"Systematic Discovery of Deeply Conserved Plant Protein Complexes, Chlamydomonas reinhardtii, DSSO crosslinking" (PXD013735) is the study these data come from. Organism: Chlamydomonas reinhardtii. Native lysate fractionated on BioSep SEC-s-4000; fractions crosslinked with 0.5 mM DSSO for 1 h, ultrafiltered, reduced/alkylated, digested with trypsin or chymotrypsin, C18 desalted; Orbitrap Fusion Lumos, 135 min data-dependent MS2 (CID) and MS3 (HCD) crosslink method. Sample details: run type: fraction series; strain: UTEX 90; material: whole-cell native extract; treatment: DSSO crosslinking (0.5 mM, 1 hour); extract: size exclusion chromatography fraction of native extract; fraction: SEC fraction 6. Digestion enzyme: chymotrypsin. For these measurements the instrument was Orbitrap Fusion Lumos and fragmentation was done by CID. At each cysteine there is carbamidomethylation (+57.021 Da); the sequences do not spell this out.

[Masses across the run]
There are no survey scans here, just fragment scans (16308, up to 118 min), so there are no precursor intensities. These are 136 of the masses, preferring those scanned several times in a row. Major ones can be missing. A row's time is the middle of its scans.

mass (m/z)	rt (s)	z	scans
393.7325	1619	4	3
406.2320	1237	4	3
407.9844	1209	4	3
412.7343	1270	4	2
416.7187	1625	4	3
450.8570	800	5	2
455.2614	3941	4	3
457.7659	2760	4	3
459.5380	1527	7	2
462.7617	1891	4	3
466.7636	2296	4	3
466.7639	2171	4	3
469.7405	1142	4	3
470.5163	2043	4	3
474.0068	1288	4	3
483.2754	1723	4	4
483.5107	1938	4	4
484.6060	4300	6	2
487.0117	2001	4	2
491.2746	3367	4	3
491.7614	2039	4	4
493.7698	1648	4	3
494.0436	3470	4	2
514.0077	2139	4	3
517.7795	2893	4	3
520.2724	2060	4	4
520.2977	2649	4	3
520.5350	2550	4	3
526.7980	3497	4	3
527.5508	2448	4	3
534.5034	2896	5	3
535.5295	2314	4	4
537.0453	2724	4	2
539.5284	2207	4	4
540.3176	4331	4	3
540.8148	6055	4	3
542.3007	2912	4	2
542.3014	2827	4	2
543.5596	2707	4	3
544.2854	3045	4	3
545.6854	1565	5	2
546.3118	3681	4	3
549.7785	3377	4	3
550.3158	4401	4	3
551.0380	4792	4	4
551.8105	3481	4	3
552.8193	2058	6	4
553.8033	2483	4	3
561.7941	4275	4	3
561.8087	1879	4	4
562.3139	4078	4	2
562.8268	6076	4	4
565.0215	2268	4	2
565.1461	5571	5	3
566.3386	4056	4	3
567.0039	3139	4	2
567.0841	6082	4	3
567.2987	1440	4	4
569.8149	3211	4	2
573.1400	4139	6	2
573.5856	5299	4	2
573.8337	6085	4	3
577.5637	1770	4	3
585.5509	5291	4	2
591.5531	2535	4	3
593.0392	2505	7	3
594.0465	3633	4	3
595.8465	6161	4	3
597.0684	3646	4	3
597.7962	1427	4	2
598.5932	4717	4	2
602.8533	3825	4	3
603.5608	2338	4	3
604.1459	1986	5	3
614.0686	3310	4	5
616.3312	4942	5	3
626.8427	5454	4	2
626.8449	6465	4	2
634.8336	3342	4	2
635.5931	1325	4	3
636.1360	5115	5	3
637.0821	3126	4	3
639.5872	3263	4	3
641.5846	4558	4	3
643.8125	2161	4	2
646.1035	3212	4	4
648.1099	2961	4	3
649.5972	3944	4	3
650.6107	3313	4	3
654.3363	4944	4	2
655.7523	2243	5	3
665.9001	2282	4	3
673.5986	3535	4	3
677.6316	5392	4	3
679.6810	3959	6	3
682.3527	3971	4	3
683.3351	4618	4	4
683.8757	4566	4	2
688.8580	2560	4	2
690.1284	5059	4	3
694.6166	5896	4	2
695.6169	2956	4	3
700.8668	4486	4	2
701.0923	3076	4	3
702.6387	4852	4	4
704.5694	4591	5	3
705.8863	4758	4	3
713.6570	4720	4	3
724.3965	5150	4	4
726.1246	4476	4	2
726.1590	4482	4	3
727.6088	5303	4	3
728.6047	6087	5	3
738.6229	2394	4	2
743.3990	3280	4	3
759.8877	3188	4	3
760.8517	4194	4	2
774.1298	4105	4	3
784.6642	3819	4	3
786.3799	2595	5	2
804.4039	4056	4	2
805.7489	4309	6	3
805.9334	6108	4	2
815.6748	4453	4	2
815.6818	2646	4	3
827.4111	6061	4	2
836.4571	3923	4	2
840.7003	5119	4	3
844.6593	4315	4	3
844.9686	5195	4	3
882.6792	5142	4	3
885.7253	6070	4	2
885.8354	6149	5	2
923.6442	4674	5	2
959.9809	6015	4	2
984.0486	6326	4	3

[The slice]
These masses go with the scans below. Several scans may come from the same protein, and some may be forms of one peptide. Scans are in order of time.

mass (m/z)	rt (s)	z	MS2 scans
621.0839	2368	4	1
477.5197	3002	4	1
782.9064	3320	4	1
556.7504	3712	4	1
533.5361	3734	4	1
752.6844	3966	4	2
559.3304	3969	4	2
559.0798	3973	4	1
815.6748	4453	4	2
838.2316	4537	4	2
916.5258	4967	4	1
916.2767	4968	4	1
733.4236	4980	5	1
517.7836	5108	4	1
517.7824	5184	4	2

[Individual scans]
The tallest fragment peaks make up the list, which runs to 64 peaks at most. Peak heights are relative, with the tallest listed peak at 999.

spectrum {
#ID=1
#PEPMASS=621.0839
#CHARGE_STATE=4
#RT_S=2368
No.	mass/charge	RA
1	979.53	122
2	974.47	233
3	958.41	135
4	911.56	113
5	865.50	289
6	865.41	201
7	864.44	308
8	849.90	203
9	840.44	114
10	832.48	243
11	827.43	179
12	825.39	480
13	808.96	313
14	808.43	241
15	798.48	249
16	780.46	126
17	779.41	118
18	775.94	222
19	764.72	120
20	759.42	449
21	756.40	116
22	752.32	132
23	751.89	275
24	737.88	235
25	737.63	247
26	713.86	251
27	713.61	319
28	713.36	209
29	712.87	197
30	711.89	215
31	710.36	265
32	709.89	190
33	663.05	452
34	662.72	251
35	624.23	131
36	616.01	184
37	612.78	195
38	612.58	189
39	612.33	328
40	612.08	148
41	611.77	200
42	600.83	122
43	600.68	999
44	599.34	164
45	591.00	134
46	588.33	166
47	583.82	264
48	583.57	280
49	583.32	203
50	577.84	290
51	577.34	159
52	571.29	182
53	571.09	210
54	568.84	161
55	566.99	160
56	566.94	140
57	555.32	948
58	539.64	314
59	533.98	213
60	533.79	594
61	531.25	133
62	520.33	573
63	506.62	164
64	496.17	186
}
Matched peaks: y5 at 496.17, y7 at 624.23, y8 at 752.32, y9 at 865.41, b15 2+ at 709.89, b16 2+ at 759.42, b16 3+ at 506.62, b17 2+ at 808.96, b17 3+ at 539.64, b18 2+ at 865.50, b18 3+ at 577.34, b21 3+ at 662.72, b21 3+ iso1 at 663.05
Hits:
#1 KVGAPARVGAVAPEDVVIKAGGTGM[Oxidation]D | 60%

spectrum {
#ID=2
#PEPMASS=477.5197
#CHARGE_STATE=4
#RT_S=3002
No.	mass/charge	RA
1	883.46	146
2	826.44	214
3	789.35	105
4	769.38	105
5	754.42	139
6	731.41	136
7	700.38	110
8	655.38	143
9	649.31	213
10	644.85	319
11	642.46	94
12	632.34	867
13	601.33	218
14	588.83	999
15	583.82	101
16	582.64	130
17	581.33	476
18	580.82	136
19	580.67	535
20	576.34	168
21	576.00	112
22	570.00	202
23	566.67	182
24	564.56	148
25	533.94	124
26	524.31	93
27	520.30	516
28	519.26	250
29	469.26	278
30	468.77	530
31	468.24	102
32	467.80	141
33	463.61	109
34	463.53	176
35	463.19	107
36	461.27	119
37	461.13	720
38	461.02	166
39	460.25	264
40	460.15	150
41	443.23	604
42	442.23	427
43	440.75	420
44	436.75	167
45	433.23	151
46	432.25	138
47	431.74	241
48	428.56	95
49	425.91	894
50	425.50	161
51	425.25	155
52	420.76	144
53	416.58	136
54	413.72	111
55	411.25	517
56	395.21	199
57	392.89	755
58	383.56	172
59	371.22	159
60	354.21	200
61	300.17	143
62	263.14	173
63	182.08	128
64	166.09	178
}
Matched peaks: y1 at 182.08, y4 at 519.26, y5 at 632.34, y6 at 731.41, y10 2+ at 583.82, b6 2+ at 371.22, b7 2+ at 420.76, b9 2+ at 520.30, b10 2+ at 588.83, b10 3+ at 392.89, b11 3+ at 425.91, b12 3+ at 463.61, b15 3+ at 576.00, b15 3+ iso1 at 576.34
Hits:
#1 TRRLVDVAQHVIISHY | 90%

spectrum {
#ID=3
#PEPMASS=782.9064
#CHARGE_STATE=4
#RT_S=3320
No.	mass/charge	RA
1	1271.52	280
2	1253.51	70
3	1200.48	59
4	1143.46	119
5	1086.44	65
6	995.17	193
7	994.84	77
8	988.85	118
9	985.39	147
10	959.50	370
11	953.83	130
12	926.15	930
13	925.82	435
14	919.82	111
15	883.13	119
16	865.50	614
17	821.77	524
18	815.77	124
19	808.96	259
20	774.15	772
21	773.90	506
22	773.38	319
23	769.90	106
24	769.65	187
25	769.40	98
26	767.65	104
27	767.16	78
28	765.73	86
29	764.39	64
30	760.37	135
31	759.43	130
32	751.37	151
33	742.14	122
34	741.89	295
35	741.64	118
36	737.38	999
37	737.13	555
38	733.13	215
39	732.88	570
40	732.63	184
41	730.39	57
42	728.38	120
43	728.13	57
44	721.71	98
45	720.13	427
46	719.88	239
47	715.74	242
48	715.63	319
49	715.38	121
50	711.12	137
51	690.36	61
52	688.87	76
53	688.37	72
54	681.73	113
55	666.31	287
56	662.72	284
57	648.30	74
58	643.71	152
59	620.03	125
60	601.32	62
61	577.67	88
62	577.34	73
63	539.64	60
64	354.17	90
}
Matched peaks: y3 at 354.17, y6 at 666.31, y9 at 985.39, y10 at 1086.44, y11 at 1143.46, y12 at 1200.48, y13 at 1271.52, b16 2+ at 759.43, b17 2+ at 808.96, b17 3+ at 539.64, b18 2+ at 865.50, b18 3+ at 577.34, b19 3+ at 620.03, b20 3+ at 643.71, b21 3+ at 662.72, b22 3+ at 681.73, b26 3+ at 821.77, b28 3+ at 883.13, b29 3+ at 925.82, b30 3+ at 959.50, y6-H2O at 648.30, y13-H2O at 1253.51, b18 3+ iso1 at 577.67, b29 3+ iso1 at 926.15
Hits:
#1 KVGAPARVGAVAPEDVVIKAGGTGM[Oxidation]DPSQTSF | 90%

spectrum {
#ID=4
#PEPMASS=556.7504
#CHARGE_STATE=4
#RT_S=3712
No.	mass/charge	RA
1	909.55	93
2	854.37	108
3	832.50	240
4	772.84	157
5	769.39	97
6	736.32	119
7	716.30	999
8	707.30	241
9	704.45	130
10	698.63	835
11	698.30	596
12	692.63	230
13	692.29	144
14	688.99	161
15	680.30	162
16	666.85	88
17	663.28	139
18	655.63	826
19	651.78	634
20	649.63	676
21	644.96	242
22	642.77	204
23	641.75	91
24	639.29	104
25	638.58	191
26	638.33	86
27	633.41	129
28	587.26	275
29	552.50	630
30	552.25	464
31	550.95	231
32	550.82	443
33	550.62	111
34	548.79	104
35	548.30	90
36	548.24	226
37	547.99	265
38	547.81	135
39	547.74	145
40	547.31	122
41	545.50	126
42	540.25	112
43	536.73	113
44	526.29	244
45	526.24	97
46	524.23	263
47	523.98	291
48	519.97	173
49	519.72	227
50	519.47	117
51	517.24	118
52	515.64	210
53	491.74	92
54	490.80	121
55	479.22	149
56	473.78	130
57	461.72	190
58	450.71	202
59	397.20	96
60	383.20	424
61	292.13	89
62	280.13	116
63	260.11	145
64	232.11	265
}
Matched peaks: y2 at 292.13, y6 2+ at 450.71, y8 2+ at 536.73, y9 2+ at 587.26, y10 2+ at 651.78, y11 2+ at 716.30, y12 2+ at 772.84, y13 2+ at 854.37, y15 3+ at 655.63, b2 at 260.11, b5 at 680.30, b6 2+ at 397.20, b7 2+ at 461.72, b8 2+ at 526.24, b15 3+ at 644.96, b16 3+ at 698.30, y10-H2O 2+ at 642.77, y11-H2O 2+ at 707.30, b5-NH3 at 663.28, a2 at 232.11, p-H2O 4+ at 552.25, p-NH3 4+ at 552.50, b16 3+ iso1 at 698.63
Hits:
#1 CVEKYLEETGDHRWECL | 99%

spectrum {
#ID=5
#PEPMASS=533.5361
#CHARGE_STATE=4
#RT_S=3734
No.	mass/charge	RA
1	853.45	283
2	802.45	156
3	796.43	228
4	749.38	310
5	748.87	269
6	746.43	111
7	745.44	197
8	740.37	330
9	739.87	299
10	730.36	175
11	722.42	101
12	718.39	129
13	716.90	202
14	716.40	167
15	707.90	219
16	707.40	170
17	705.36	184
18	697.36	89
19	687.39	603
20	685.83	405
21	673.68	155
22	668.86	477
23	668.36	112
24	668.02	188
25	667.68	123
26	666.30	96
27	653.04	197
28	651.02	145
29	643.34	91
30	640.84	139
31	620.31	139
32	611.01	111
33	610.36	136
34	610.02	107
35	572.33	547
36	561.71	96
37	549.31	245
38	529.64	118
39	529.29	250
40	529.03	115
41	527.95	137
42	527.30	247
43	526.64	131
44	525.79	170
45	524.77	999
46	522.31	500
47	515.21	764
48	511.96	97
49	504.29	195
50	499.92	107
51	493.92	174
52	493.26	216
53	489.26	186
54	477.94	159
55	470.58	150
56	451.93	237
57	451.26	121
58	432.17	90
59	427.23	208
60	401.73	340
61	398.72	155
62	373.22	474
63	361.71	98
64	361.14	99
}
Matched peaks: y3 at 451.26, y4 at 522.31, y6 at 722.42, y6 2+ at 361.71, b7 at 697.36, b13 2+ at 640.84, b14 2+ at 705.36, b14 3+ at 470.58, b15 2+ at 748.87, b15-H2O 2+ at 739.87, b15-NH3 2+ at 740.37, p-H2O 4+ at 529.03, p-NH3 4+ at 529.29, b15 2+ iso1 at 749.38
Hits:
#1 IGGRDTPEGRAAVESLARLY | 90%

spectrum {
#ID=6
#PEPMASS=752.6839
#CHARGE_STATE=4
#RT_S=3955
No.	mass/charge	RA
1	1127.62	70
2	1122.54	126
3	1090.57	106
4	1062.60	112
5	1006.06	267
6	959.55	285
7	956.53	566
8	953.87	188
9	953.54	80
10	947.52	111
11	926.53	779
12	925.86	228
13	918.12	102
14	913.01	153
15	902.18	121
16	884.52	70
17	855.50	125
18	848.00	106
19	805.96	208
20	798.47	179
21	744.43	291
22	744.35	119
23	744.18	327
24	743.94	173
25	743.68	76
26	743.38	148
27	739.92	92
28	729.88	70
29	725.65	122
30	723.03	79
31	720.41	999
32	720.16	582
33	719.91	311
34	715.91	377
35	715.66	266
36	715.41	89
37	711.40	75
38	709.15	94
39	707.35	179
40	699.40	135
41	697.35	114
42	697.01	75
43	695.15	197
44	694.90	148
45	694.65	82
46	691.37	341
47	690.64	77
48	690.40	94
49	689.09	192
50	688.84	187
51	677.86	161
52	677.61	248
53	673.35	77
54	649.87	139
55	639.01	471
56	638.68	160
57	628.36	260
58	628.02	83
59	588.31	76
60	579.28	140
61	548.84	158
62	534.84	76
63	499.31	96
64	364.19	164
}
Matched peaks: y7 at 673.35, y16 2+ at 805.96, y17 2+ at 855.50, y18 2+ at 913.01, y19 2+ at 956.53, y20 2+ at 1006.06, y21 2+ at 1062.60, b8 at 884.52, b9 2+ at 499.31, b10 2+ at 548.84, b12 2+ at 649.87, b13 2+ at 699.40, b15 2+ at 798.47, b16 2+ at 848.00, b26 3+ at 902.18, b27 3+ at 925.86, b28 3+ at 959.55, y19-H2O 2+ at 947.52, b13-H2O 2+ at 690.40, b14-H2O 2+ at 739.92
Hits:
#1 KINKGTIEIVSDVVVVKAGERVGPSQATL | 90%

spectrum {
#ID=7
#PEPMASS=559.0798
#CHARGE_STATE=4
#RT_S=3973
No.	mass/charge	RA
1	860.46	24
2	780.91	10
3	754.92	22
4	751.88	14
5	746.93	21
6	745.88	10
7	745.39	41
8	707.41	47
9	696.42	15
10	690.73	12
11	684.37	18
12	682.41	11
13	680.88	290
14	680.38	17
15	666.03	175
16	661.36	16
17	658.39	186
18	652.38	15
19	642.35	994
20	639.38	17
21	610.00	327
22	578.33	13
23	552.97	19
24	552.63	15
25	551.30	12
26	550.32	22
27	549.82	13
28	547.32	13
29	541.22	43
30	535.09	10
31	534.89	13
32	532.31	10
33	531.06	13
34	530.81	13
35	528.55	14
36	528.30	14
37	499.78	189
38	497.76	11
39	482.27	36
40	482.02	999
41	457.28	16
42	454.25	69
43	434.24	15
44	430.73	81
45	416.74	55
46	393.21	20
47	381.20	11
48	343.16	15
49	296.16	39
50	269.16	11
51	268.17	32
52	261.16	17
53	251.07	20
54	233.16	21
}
Matched peaks: y12 2+ at 696.42, y13 2+ at 746.93, y19 3+ at 707.41, b9 2+ at 457.28, b11 2+ at 551.30, b13 2+ at 661.36, y11-NH3 2+ at 652.38
Hits:
#1 LIDTAVKTASTGYIQRRLVK | 35%
#2 IFGPSKLPELGKSLGKTVKSF | 10%

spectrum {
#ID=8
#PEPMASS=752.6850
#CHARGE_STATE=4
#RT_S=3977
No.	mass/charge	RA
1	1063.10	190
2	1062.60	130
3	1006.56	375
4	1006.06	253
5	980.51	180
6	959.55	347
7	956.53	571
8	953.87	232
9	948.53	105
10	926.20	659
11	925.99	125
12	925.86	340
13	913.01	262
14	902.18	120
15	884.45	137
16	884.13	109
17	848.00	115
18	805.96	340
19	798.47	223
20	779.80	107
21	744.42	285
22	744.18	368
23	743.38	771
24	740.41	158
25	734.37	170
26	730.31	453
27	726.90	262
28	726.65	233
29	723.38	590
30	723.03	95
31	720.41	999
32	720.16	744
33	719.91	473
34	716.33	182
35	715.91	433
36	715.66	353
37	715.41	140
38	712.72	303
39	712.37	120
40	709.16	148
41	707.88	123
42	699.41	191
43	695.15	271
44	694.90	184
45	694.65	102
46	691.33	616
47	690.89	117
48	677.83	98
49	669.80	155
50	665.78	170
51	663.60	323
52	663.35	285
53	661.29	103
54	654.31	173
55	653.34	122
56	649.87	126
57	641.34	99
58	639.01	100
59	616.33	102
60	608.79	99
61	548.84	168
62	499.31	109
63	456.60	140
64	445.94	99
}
Same precursor as scan 6 and at about the same time. The peaks in common include that scan's b26 3+, b27 3+, b28 3+, y16 2+, y18 2+, y19 2+, y20 2+ and y21 2+.
Matched peaks: y6 at 616.33, y16 2+ at 805.96, y18 2+ at 913.01, y19 2+ at 956.53, y20 2+ at 1006.06, y21 2+ at 1062.60, b9 2+ at 499.31, b10 2+ at 548.84, b12 2+ at 649.87, b13 2+ at 699.41, b15 2+ at 798.47, b16 2+ at 848.00, b26 3+ at 902.18, b27 3+ at 925.86, b28 3+ at 959.55, b13-NH3 2+ at 690.89, b27 3+ iso1 at 926.20, y20 2+ iso1 at 1006.56, y21 2+ iso1 at 1063.10
Hits:
#1 KINKGTIEIVSDVVVVKAGERVGPSQATL | 90%

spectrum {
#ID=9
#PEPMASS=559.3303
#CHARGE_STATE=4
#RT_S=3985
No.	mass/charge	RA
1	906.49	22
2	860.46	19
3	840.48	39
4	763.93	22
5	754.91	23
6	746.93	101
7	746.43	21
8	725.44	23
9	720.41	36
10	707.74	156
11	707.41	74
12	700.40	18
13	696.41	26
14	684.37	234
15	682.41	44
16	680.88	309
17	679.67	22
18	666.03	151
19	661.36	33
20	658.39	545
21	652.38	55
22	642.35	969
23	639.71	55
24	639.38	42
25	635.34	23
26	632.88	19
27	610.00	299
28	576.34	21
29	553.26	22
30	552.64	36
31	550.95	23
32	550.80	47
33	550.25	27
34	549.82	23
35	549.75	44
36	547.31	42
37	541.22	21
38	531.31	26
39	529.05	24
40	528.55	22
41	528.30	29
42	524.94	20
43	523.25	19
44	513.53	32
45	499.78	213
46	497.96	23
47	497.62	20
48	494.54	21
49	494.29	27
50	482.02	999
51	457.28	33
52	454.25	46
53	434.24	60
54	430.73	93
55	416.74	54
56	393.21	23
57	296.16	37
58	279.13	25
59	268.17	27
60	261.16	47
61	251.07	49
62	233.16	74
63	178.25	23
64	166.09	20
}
Matched peaks: y1 at 166.09, y11 2+ at 576.34, y12 2+ at 632.88, y14 3+ at 497.62, y18 3+ at 639.38, y19 3+ at 658.39, y20 3+ at 707.41, b2 at 261.16, b7-H2O at 725.44, a2 at 233.16, y14 3+ iso1 at 497.96, y18 3+ iso1 at 639.71, y20 3+ iso1 at 707.74
Hits:
#1 IFGPSKLPELGKSLGKTVKSF isolated at M+1 | 70%

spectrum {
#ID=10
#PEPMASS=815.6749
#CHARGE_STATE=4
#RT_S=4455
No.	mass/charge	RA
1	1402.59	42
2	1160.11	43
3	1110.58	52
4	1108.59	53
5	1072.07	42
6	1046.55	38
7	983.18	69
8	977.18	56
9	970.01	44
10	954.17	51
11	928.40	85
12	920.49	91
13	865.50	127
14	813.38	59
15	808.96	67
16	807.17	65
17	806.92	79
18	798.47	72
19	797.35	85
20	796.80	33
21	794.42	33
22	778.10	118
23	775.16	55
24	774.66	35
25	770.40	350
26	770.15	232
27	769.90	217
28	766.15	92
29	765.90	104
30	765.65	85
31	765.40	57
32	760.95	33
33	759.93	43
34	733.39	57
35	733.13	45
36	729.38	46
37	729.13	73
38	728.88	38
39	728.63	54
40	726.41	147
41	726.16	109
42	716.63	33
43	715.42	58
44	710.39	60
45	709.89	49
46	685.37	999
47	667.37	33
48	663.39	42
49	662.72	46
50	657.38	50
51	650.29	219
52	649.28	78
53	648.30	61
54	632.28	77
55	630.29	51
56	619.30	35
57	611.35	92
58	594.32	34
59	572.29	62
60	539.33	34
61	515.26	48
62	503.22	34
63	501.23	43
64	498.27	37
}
Against scan 3, this peptide measures about 131.07 Da heavier. Recurring here: that scan's b17 2+, b18 2+ and b21 3+. Moved by the same mass: scan 3's y13 to 1402.59 (y14 here).
Matched peaks: y4 at 501.23, y7 at 813.38, y8 at 928.40, y14 at 1402.59, b12 2+ at 539.33, b15 2+ at 709.89, b17 2+ at 808.96, b18 2+ at 865.50, b21 3+ at 662.72, b23 3+ at 715.42, b25 3+ at 778.10, b29 3+ at 920.49, b30 3+ at 954.17, b31 3+ at 983.18, b7-NH3 at 663.39
Hits:
#1 KVGAPARVGAVAPEDVVIKAGGTGMDPSQTSFF | 90%

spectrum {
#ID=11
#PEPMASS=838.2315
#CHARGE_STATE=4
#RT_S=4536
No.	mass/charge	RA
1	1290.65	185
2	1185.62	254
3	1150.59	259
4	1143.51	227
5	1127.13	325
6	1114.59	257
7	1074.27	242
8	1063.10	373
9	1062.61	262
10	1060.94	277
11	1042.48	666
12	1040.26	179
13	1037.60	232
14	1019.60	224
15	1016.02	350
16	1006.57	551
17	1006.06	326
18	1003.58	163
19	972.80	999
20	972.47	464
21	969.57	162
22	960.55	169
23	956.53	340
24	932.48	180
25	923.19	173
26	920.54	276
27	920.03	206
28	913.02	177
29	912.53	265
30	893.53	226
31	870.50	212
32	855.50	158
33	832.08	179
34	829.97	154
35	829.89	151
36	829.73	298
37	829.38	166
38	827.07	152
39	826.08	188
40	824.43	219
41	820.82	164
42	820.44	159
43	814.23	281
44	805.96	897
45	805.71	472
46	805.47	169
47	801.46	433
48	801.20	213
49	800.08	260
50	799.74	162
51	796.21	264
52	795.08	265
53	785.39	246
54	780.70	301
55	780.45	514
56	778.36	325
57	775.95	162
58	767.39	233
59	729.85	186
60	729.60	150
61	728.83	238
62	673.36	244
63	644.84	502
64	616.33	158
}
Relative to scan 8, the neutral mass is about 342.19 Da heavier. Shared peaks include that scan's y6, y16 2+, y18 2+, y19 2+, y20 2+ and y21 2+. Shifted by that mass, divided by the ion's charge: that scan's b13 2+ to 870.50 (b17 2+ here), b15 2+ to 969.57 (b19 2+ here).
Matched peaks: y6 at 616.33, y7 at 673.36, y11 at 1114.59, y12 at 1185.62, y16 2+ at 805.96, y17 2+ at 855.50, y18 2+ at 913.02, y19 2+ at 956.53, y20 2+ at 1006.06, y21 2+ at 1062.61, y22 2+ at 1127.13, y28 3+ at 960.55, b17 2+ at 870.50, b18 2+ at 920.03, b19 2+ at 969.57, b18 2+ iso1 at 920.54, y20 2+ iso1 at 1006.57, y21 2+ iso1 at 1063.10
Hits:
#1 GIATKINKGTIEIVSDVVVVKAGERVGPSQATL | 90%

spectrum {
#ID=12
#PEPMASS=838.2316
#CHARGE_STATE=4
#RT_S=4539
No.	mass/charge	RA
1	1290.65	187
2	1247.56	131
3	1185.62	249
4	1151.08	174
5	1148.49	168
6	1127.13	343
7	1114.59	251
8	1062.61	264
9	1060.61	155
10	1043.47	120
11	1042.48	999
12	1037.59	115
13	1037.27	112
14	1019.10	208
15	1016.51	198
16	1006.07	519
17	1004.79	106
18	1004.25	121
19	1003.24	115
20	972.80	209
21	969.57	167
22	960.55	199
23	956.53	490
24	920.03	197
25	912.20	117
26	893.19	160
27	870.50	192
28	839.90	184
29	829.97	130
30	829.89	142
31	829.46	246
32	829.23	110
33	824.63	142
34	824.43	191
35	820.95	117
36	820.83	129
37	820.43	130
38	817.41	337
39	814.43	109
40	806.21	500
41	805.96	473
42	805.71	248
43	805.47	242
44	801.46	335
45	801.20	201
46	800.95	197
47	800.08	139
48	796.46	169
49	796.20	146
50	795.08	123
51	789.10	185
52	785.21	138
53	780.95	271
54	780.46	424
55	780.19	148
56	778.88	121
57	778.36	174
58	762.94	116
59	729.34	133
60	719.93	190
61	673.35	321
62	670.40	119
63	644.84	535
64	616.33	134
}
Same precursor as scan 11 and at about the same time. Shared peaks include that scan's y11, y12, y16 2+, y19 2+, y20 2+, y21 2+, y22 2+ and y28 3+.
Matched peaks: y6 at 616.33, y7 at 673.35, y11 at 1114.59, y12 at 1185.62, y16 2+ at 805.96, y19 2+ at 956.53, y20 2+ at 1006.07, y21 2+ at 1062.61, y22 2+ at 1127.13, y28 3+ at 960.55, y29 3+ at 1003.24, y31 3+ at 1060.61, b13 2+ at 670.40, b14 2+ at 719.93, b17 2+ at 870.50, b18 2+ at 920.03, b19 2+ at 969.57, b20 2+ at 1019.10, b26 3+ at 893.19, b27 3+ at 912.20
Hits:
#1 GIATKINKGTIEIVSDVVVVKAGERVGPSQATL | 99%

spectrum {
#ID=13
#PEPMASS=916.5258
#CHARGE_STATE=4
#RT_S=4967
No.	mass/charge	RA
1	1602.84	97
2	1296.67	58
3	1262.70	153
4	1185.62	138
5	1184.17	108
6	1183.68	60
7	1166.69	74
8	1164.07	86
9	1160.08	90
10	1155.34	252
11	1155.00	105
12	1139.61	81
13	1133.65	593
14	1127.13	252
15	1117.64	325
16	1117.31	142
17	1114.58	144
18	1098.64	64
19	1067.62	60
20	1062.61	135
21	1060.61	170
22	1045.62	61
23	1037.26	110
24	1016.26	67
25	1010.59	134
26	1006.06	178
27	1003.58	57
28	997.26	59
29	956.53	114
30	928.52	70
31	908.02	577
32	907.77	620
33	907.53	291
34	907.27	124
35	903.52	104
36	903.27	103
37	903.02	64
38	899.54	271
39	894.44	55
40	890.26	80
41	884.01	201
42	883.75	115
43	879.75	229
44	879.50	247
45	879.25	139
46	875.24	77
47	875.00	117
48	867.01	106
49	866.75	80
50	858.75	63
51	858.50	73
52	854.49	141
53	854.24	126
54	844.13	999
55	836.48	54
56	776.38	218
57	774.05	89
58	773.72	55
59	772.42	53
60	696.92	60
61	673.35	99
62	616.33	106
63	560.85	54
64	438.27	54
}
Matched peaks: y6 at 616.33, y7 at 673.35, y8 at 772.42, y9 at 928.52, y11 at 1114.58, y12 at 1185.62, y19 2+ at 956.53, y20 2+ at 1006.06, y21 2+ at 1062.61, y22 2+ at 1127.13, y23 2+ at 1183.68, y25 2+ at 1262.70, y31 3+ at 1060.61, y33 3+ at 1117.31, y34 3+ at 1155.00, b29 3+ at 997.26, b30 3+ at 1016.26, b11-H2O 2+ at 560.85, b17-H2O 2+ at 867.01, b21-NH3 2+ at 1067.62, b23-NH3 2+ at 1166.69, y33 3+ iso1 at 1117.64, y34 3+ iso1 at 1155.34, y23 2+ iso1 at 1184.17
Hits:
#1 QALGIATKINKGTIEIVSDVVVVKAGERVGPSQATL isolated at M+1 | 90%

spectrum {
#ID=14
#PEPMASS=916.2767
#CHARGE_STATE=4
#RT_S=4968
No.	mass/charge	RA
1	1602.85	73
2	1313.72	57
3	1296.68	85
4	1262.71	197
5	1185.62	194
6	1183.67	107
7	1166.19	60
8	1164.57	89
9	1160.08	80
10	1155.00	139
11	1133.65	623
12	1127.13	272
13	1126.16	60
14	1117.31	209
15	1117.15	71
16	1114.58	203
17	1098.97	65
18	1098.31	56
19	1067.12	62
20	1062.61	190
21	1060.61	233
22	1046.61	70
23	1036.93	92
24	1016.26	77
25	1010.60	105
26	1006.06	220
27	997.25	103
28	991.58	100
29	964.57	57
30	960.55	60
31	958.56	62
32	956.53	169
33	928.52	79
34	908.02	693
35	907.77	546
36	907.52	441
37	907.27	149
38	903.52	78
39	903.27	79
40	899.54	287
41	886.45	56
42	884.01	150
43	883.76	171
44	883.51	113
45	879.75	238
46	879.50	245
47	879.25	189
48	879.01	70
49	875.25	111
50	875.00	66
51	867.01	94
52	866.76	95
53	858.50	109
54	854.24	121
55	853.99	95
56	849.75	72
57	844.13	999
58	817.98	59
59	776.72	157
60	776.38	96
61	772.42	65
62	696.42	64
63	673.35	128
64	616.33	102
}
Compared with scan 12, the neutral mass is about 312.18 Da heavier. Recurring here: scan 12's y11, y12, y19 2+, y20 2+, y21 2+, y22 2+, y28 3+ and y31 3+. Moved by the same mass, divided by the ion's charge: that scan's b26 3+ to 997.25 (b29 3+ here), b27 3+ to 1016.26 (b30 3+ here).
Matched peaks: y6 at 616.33, y7 at 673.35, y8 at 772.42, y9 at 928.52, y11 at 1114.58, y12 at 1185.62, y13 at 1313.72, y19 2+ at 956.53, y20 2+ at 1006.06, y21 2+ at 1062.61, y22 2+ at 1127.13, y23 2+ at 1183.67, y25 2+ at 1262.71, y28 3+ at 960.55, y30 3+ at 1036.93, y31 3+ at 1060.61, y32 3+ at 1098.31, y33 3+ at 1117.31, y34 3+ at 1155.00, b10 at 1010.60, b29 3+ at 997.25, b30 3+ at 1016.26, y13-NH3 at 1296.68, b14-H2O 2+ at 696.42, b16-NH3 2+ at 817.98, b21-H2O 2+ at 1067.12, b22-NH3 2+ at 1117.15, b23-H2O 2+ at 1166.19
Hits:
#1 QALGIATKINKGTIEIVSDVVVVKAGERVGPSQATL | 99%

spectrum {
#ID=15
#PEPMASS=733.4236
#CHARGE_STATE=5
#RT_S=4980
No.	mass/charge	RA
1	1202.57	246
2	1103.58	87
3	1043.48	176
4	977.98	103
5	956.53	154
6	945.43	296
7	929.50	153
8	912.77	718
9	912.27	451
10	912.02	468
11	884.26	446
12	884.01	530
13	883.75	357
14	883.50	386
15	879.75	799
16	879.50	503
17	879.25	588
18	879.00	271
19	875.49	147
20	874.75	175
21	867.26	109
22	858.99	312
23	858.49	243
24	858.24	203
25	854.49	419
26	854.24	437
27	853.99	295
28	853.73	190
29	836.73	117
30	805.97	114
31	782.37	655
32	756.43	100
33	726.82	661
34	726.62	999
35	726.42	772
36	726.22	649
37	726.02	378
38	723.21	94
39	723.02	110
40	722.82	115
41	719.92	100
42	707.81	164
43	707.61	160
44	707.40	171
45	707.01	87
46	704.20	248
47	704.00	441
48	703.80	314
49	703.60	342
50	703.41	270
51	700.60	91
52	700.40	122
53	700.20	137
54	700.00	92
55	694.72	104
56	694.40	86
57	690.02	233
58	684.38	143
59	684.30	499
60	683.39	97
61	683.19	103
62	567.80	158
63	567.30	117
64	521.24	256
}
Matched peaks: y15 2+ at 756.43, y16 2+ at 805.97, y19 2+ at 956.53, y35 5+ at 707.61, y35 5+ iso1 at 707.81
Hits:
#1 QALGIATKINKGTIEIVSDVVVVKAGERVGPSQATL isolated at M+1 | 60%

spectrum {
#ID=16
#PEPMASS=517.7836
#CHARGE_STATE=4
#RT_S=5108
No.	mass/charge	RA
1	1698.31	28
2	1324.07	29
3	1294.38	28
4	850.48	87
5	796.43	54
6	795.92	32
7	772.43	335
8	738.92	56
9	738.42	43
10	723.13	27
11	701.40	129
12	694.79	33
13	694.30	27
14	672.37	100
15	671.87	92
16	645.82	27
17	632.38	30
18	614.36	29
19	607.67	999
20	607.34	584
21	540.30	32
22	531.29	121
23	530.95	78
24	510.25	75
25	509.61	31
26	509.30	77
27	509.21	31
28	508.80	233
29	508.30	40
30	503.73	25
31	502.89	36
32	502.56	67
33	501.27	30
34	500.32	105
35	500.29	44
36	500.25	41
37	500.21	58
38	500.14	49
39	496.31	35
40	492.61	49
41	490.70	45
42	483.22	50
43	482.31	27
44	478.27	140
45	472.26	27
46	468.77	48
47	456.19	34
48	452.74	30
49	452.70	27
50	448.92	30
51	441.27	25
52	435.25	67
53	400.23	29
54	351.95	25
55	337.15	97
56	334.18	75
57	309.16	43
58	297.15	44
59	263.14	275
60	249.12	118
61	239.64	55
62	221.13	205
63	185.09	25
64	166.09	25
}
Matched peaks: y1 at 166.09, y4 at 478.27, y4 2+ at 239.64, y5 2+ at 297.15, y16 3+ at 607.34, b2 at 249.12, b13 2+ at 738.42, b13 3+ at 492.61, b14 2+ at 795.92, b14 3+ at 530.95, y14-H2O 2+ at 796.43, a2 at 221.13, b14 3+ iso1 at 531.29, y16 3+ iso1 at 607.67, b13 2+ iso1 at 738.92
Hits:
#1 TFPLAQKVKDYLADPSKF | 60%

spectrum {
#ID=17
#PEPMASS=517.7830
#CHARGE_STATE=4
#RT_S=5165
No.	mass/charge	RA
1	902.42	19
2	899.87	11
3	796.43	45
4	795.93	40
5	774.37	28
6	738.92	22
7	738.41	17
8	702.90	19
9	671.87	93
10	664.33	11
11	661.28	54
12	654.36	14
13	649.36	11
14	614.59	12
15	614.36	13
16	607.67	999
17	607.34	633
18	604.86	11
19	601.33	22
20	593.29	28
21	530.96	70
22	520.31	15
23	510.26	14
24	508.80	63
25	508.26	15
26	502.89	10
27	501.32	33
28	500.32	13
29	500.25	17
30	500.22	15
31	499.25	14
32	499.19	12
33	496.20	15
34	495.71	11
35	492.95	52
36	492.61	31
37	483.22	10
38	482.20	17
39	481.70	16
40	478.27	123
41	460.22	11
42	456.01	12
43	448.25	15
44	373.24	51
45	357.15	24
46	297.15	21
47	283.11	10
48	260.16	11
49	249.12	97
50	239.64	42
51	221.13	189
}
Matched peaks: y4 at 478.27, y4 2+ at 239.64, y5 at 593.29, y5 2+ at 297.15, y6 at 664.33, y16 3+ at 607.34, b2 at 249.12, b12 2+ at 702.90, b13 2+ at 738.41, b13 3+ at 492.61, b14 2+ at 795.93, b14 3+ at 530.96, y14-H2O 2+ at 796.43, a2 at 221.13, b13 3+ iso1 at 492.95, y16 3+ iso1 at 607.67, b13 2+ iso1 at 738.92
Hits:
#1 TFPLAQKVKDYLADPSKF | 60%

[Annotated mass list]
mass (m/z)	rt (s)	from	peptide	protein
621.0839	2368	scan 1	KVGAPARVGAVAPEDVVIKAGGTGM[Oxidation]D (uncertain)	60S acidic ribosomal protein P0 (A8J5Z0), if the peptide is right
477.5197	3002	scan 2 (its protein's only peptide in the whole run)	TRRLVDVAQHVIISHY	rpoC2 (rests on one peptide)
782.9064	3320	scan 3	KVGAPARVGAVAPEDVVIKAGGTGM[Oxidation]DPSQTSF	60S acidic ribosomal protein P0 (A8J5Z0)
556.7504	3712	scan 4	CVEKYLEETGDHRWECL	60S acidic ribosomal protein P0 (A8J5Z0)
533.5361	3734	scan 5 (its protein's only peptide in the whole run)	IGGRDTPEGRAAVESLARLY	UDP-glucose 6-dehydrogenase (A0A2K3D4X2) (rests on one peptide)
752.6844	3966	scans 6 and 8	KINKGTIEIVSDVVVVKAGERVGPSQATL	60S acidic ribosomal protein P0 (A8J5Z0)
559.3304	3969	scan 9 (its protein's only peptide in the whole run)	IFGPSKLPELGKSLGKTVKSF isolated at M+1 (uncertain)	Uncharacterized protein (A8IIS8), if the peptide is right (rests on one peptide)
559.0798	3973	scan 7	LIDTAVKTASTGYIQRRLVK (only a guess)	-
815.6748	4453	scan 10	KVGAPARVGAVAPEDVVIKAGGTGMDPSQTSFF	60S acidic ribosomal protein P0 (A8J5Z0)
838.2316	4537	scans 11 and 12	GIATKINKGTIEIVSDVVVVKAGERVGPSQATL	60S acidic ribosomal protein P0 (A8J5Z0)
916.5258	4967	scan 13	QALGIATKINKGTIEIVSDVVVVKAGERVGPSQATL isolated at M+1	60S acidic ribosomal protein P0 (A8J5Z0)
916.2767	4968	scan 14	QALGIATKINKGTIEIVSDVVVVKAGERVGPSQATL	60S acidic ribosomal protein P0 (A8J5Z0)
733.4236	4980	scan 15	QALGIATKINKGTIEIVSDVVVVKAGERVGPSQATL isolated at M+1 (uncertain)	60S acidic ribosomal protein P0 (A8J5Z0), if the peptide is right
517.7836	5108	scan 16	TFPLAQKVKDYLADPSKF (uncertain)	60S acidic ribosomal protein P0 (A8J5Z0), if the peptide is right
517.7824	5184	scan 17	TFPLAQKVKDYLADPSKF (uncertain)	60S acidic ribosomal protein P0 (A8J5Z0), if the peptide is right

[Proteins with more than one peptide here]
- Scans 3, 4, 6, 8, 10, 11, 12, 13 and 14: 6 peptides of 60S acidic ribosomal protein P0 (CHLRE_12g520500v5, A8J5Z0). These scans cover residues 65-81 and 114-182 of its 320 residues. Scans 1, 15, 16 and 17 may belong here too.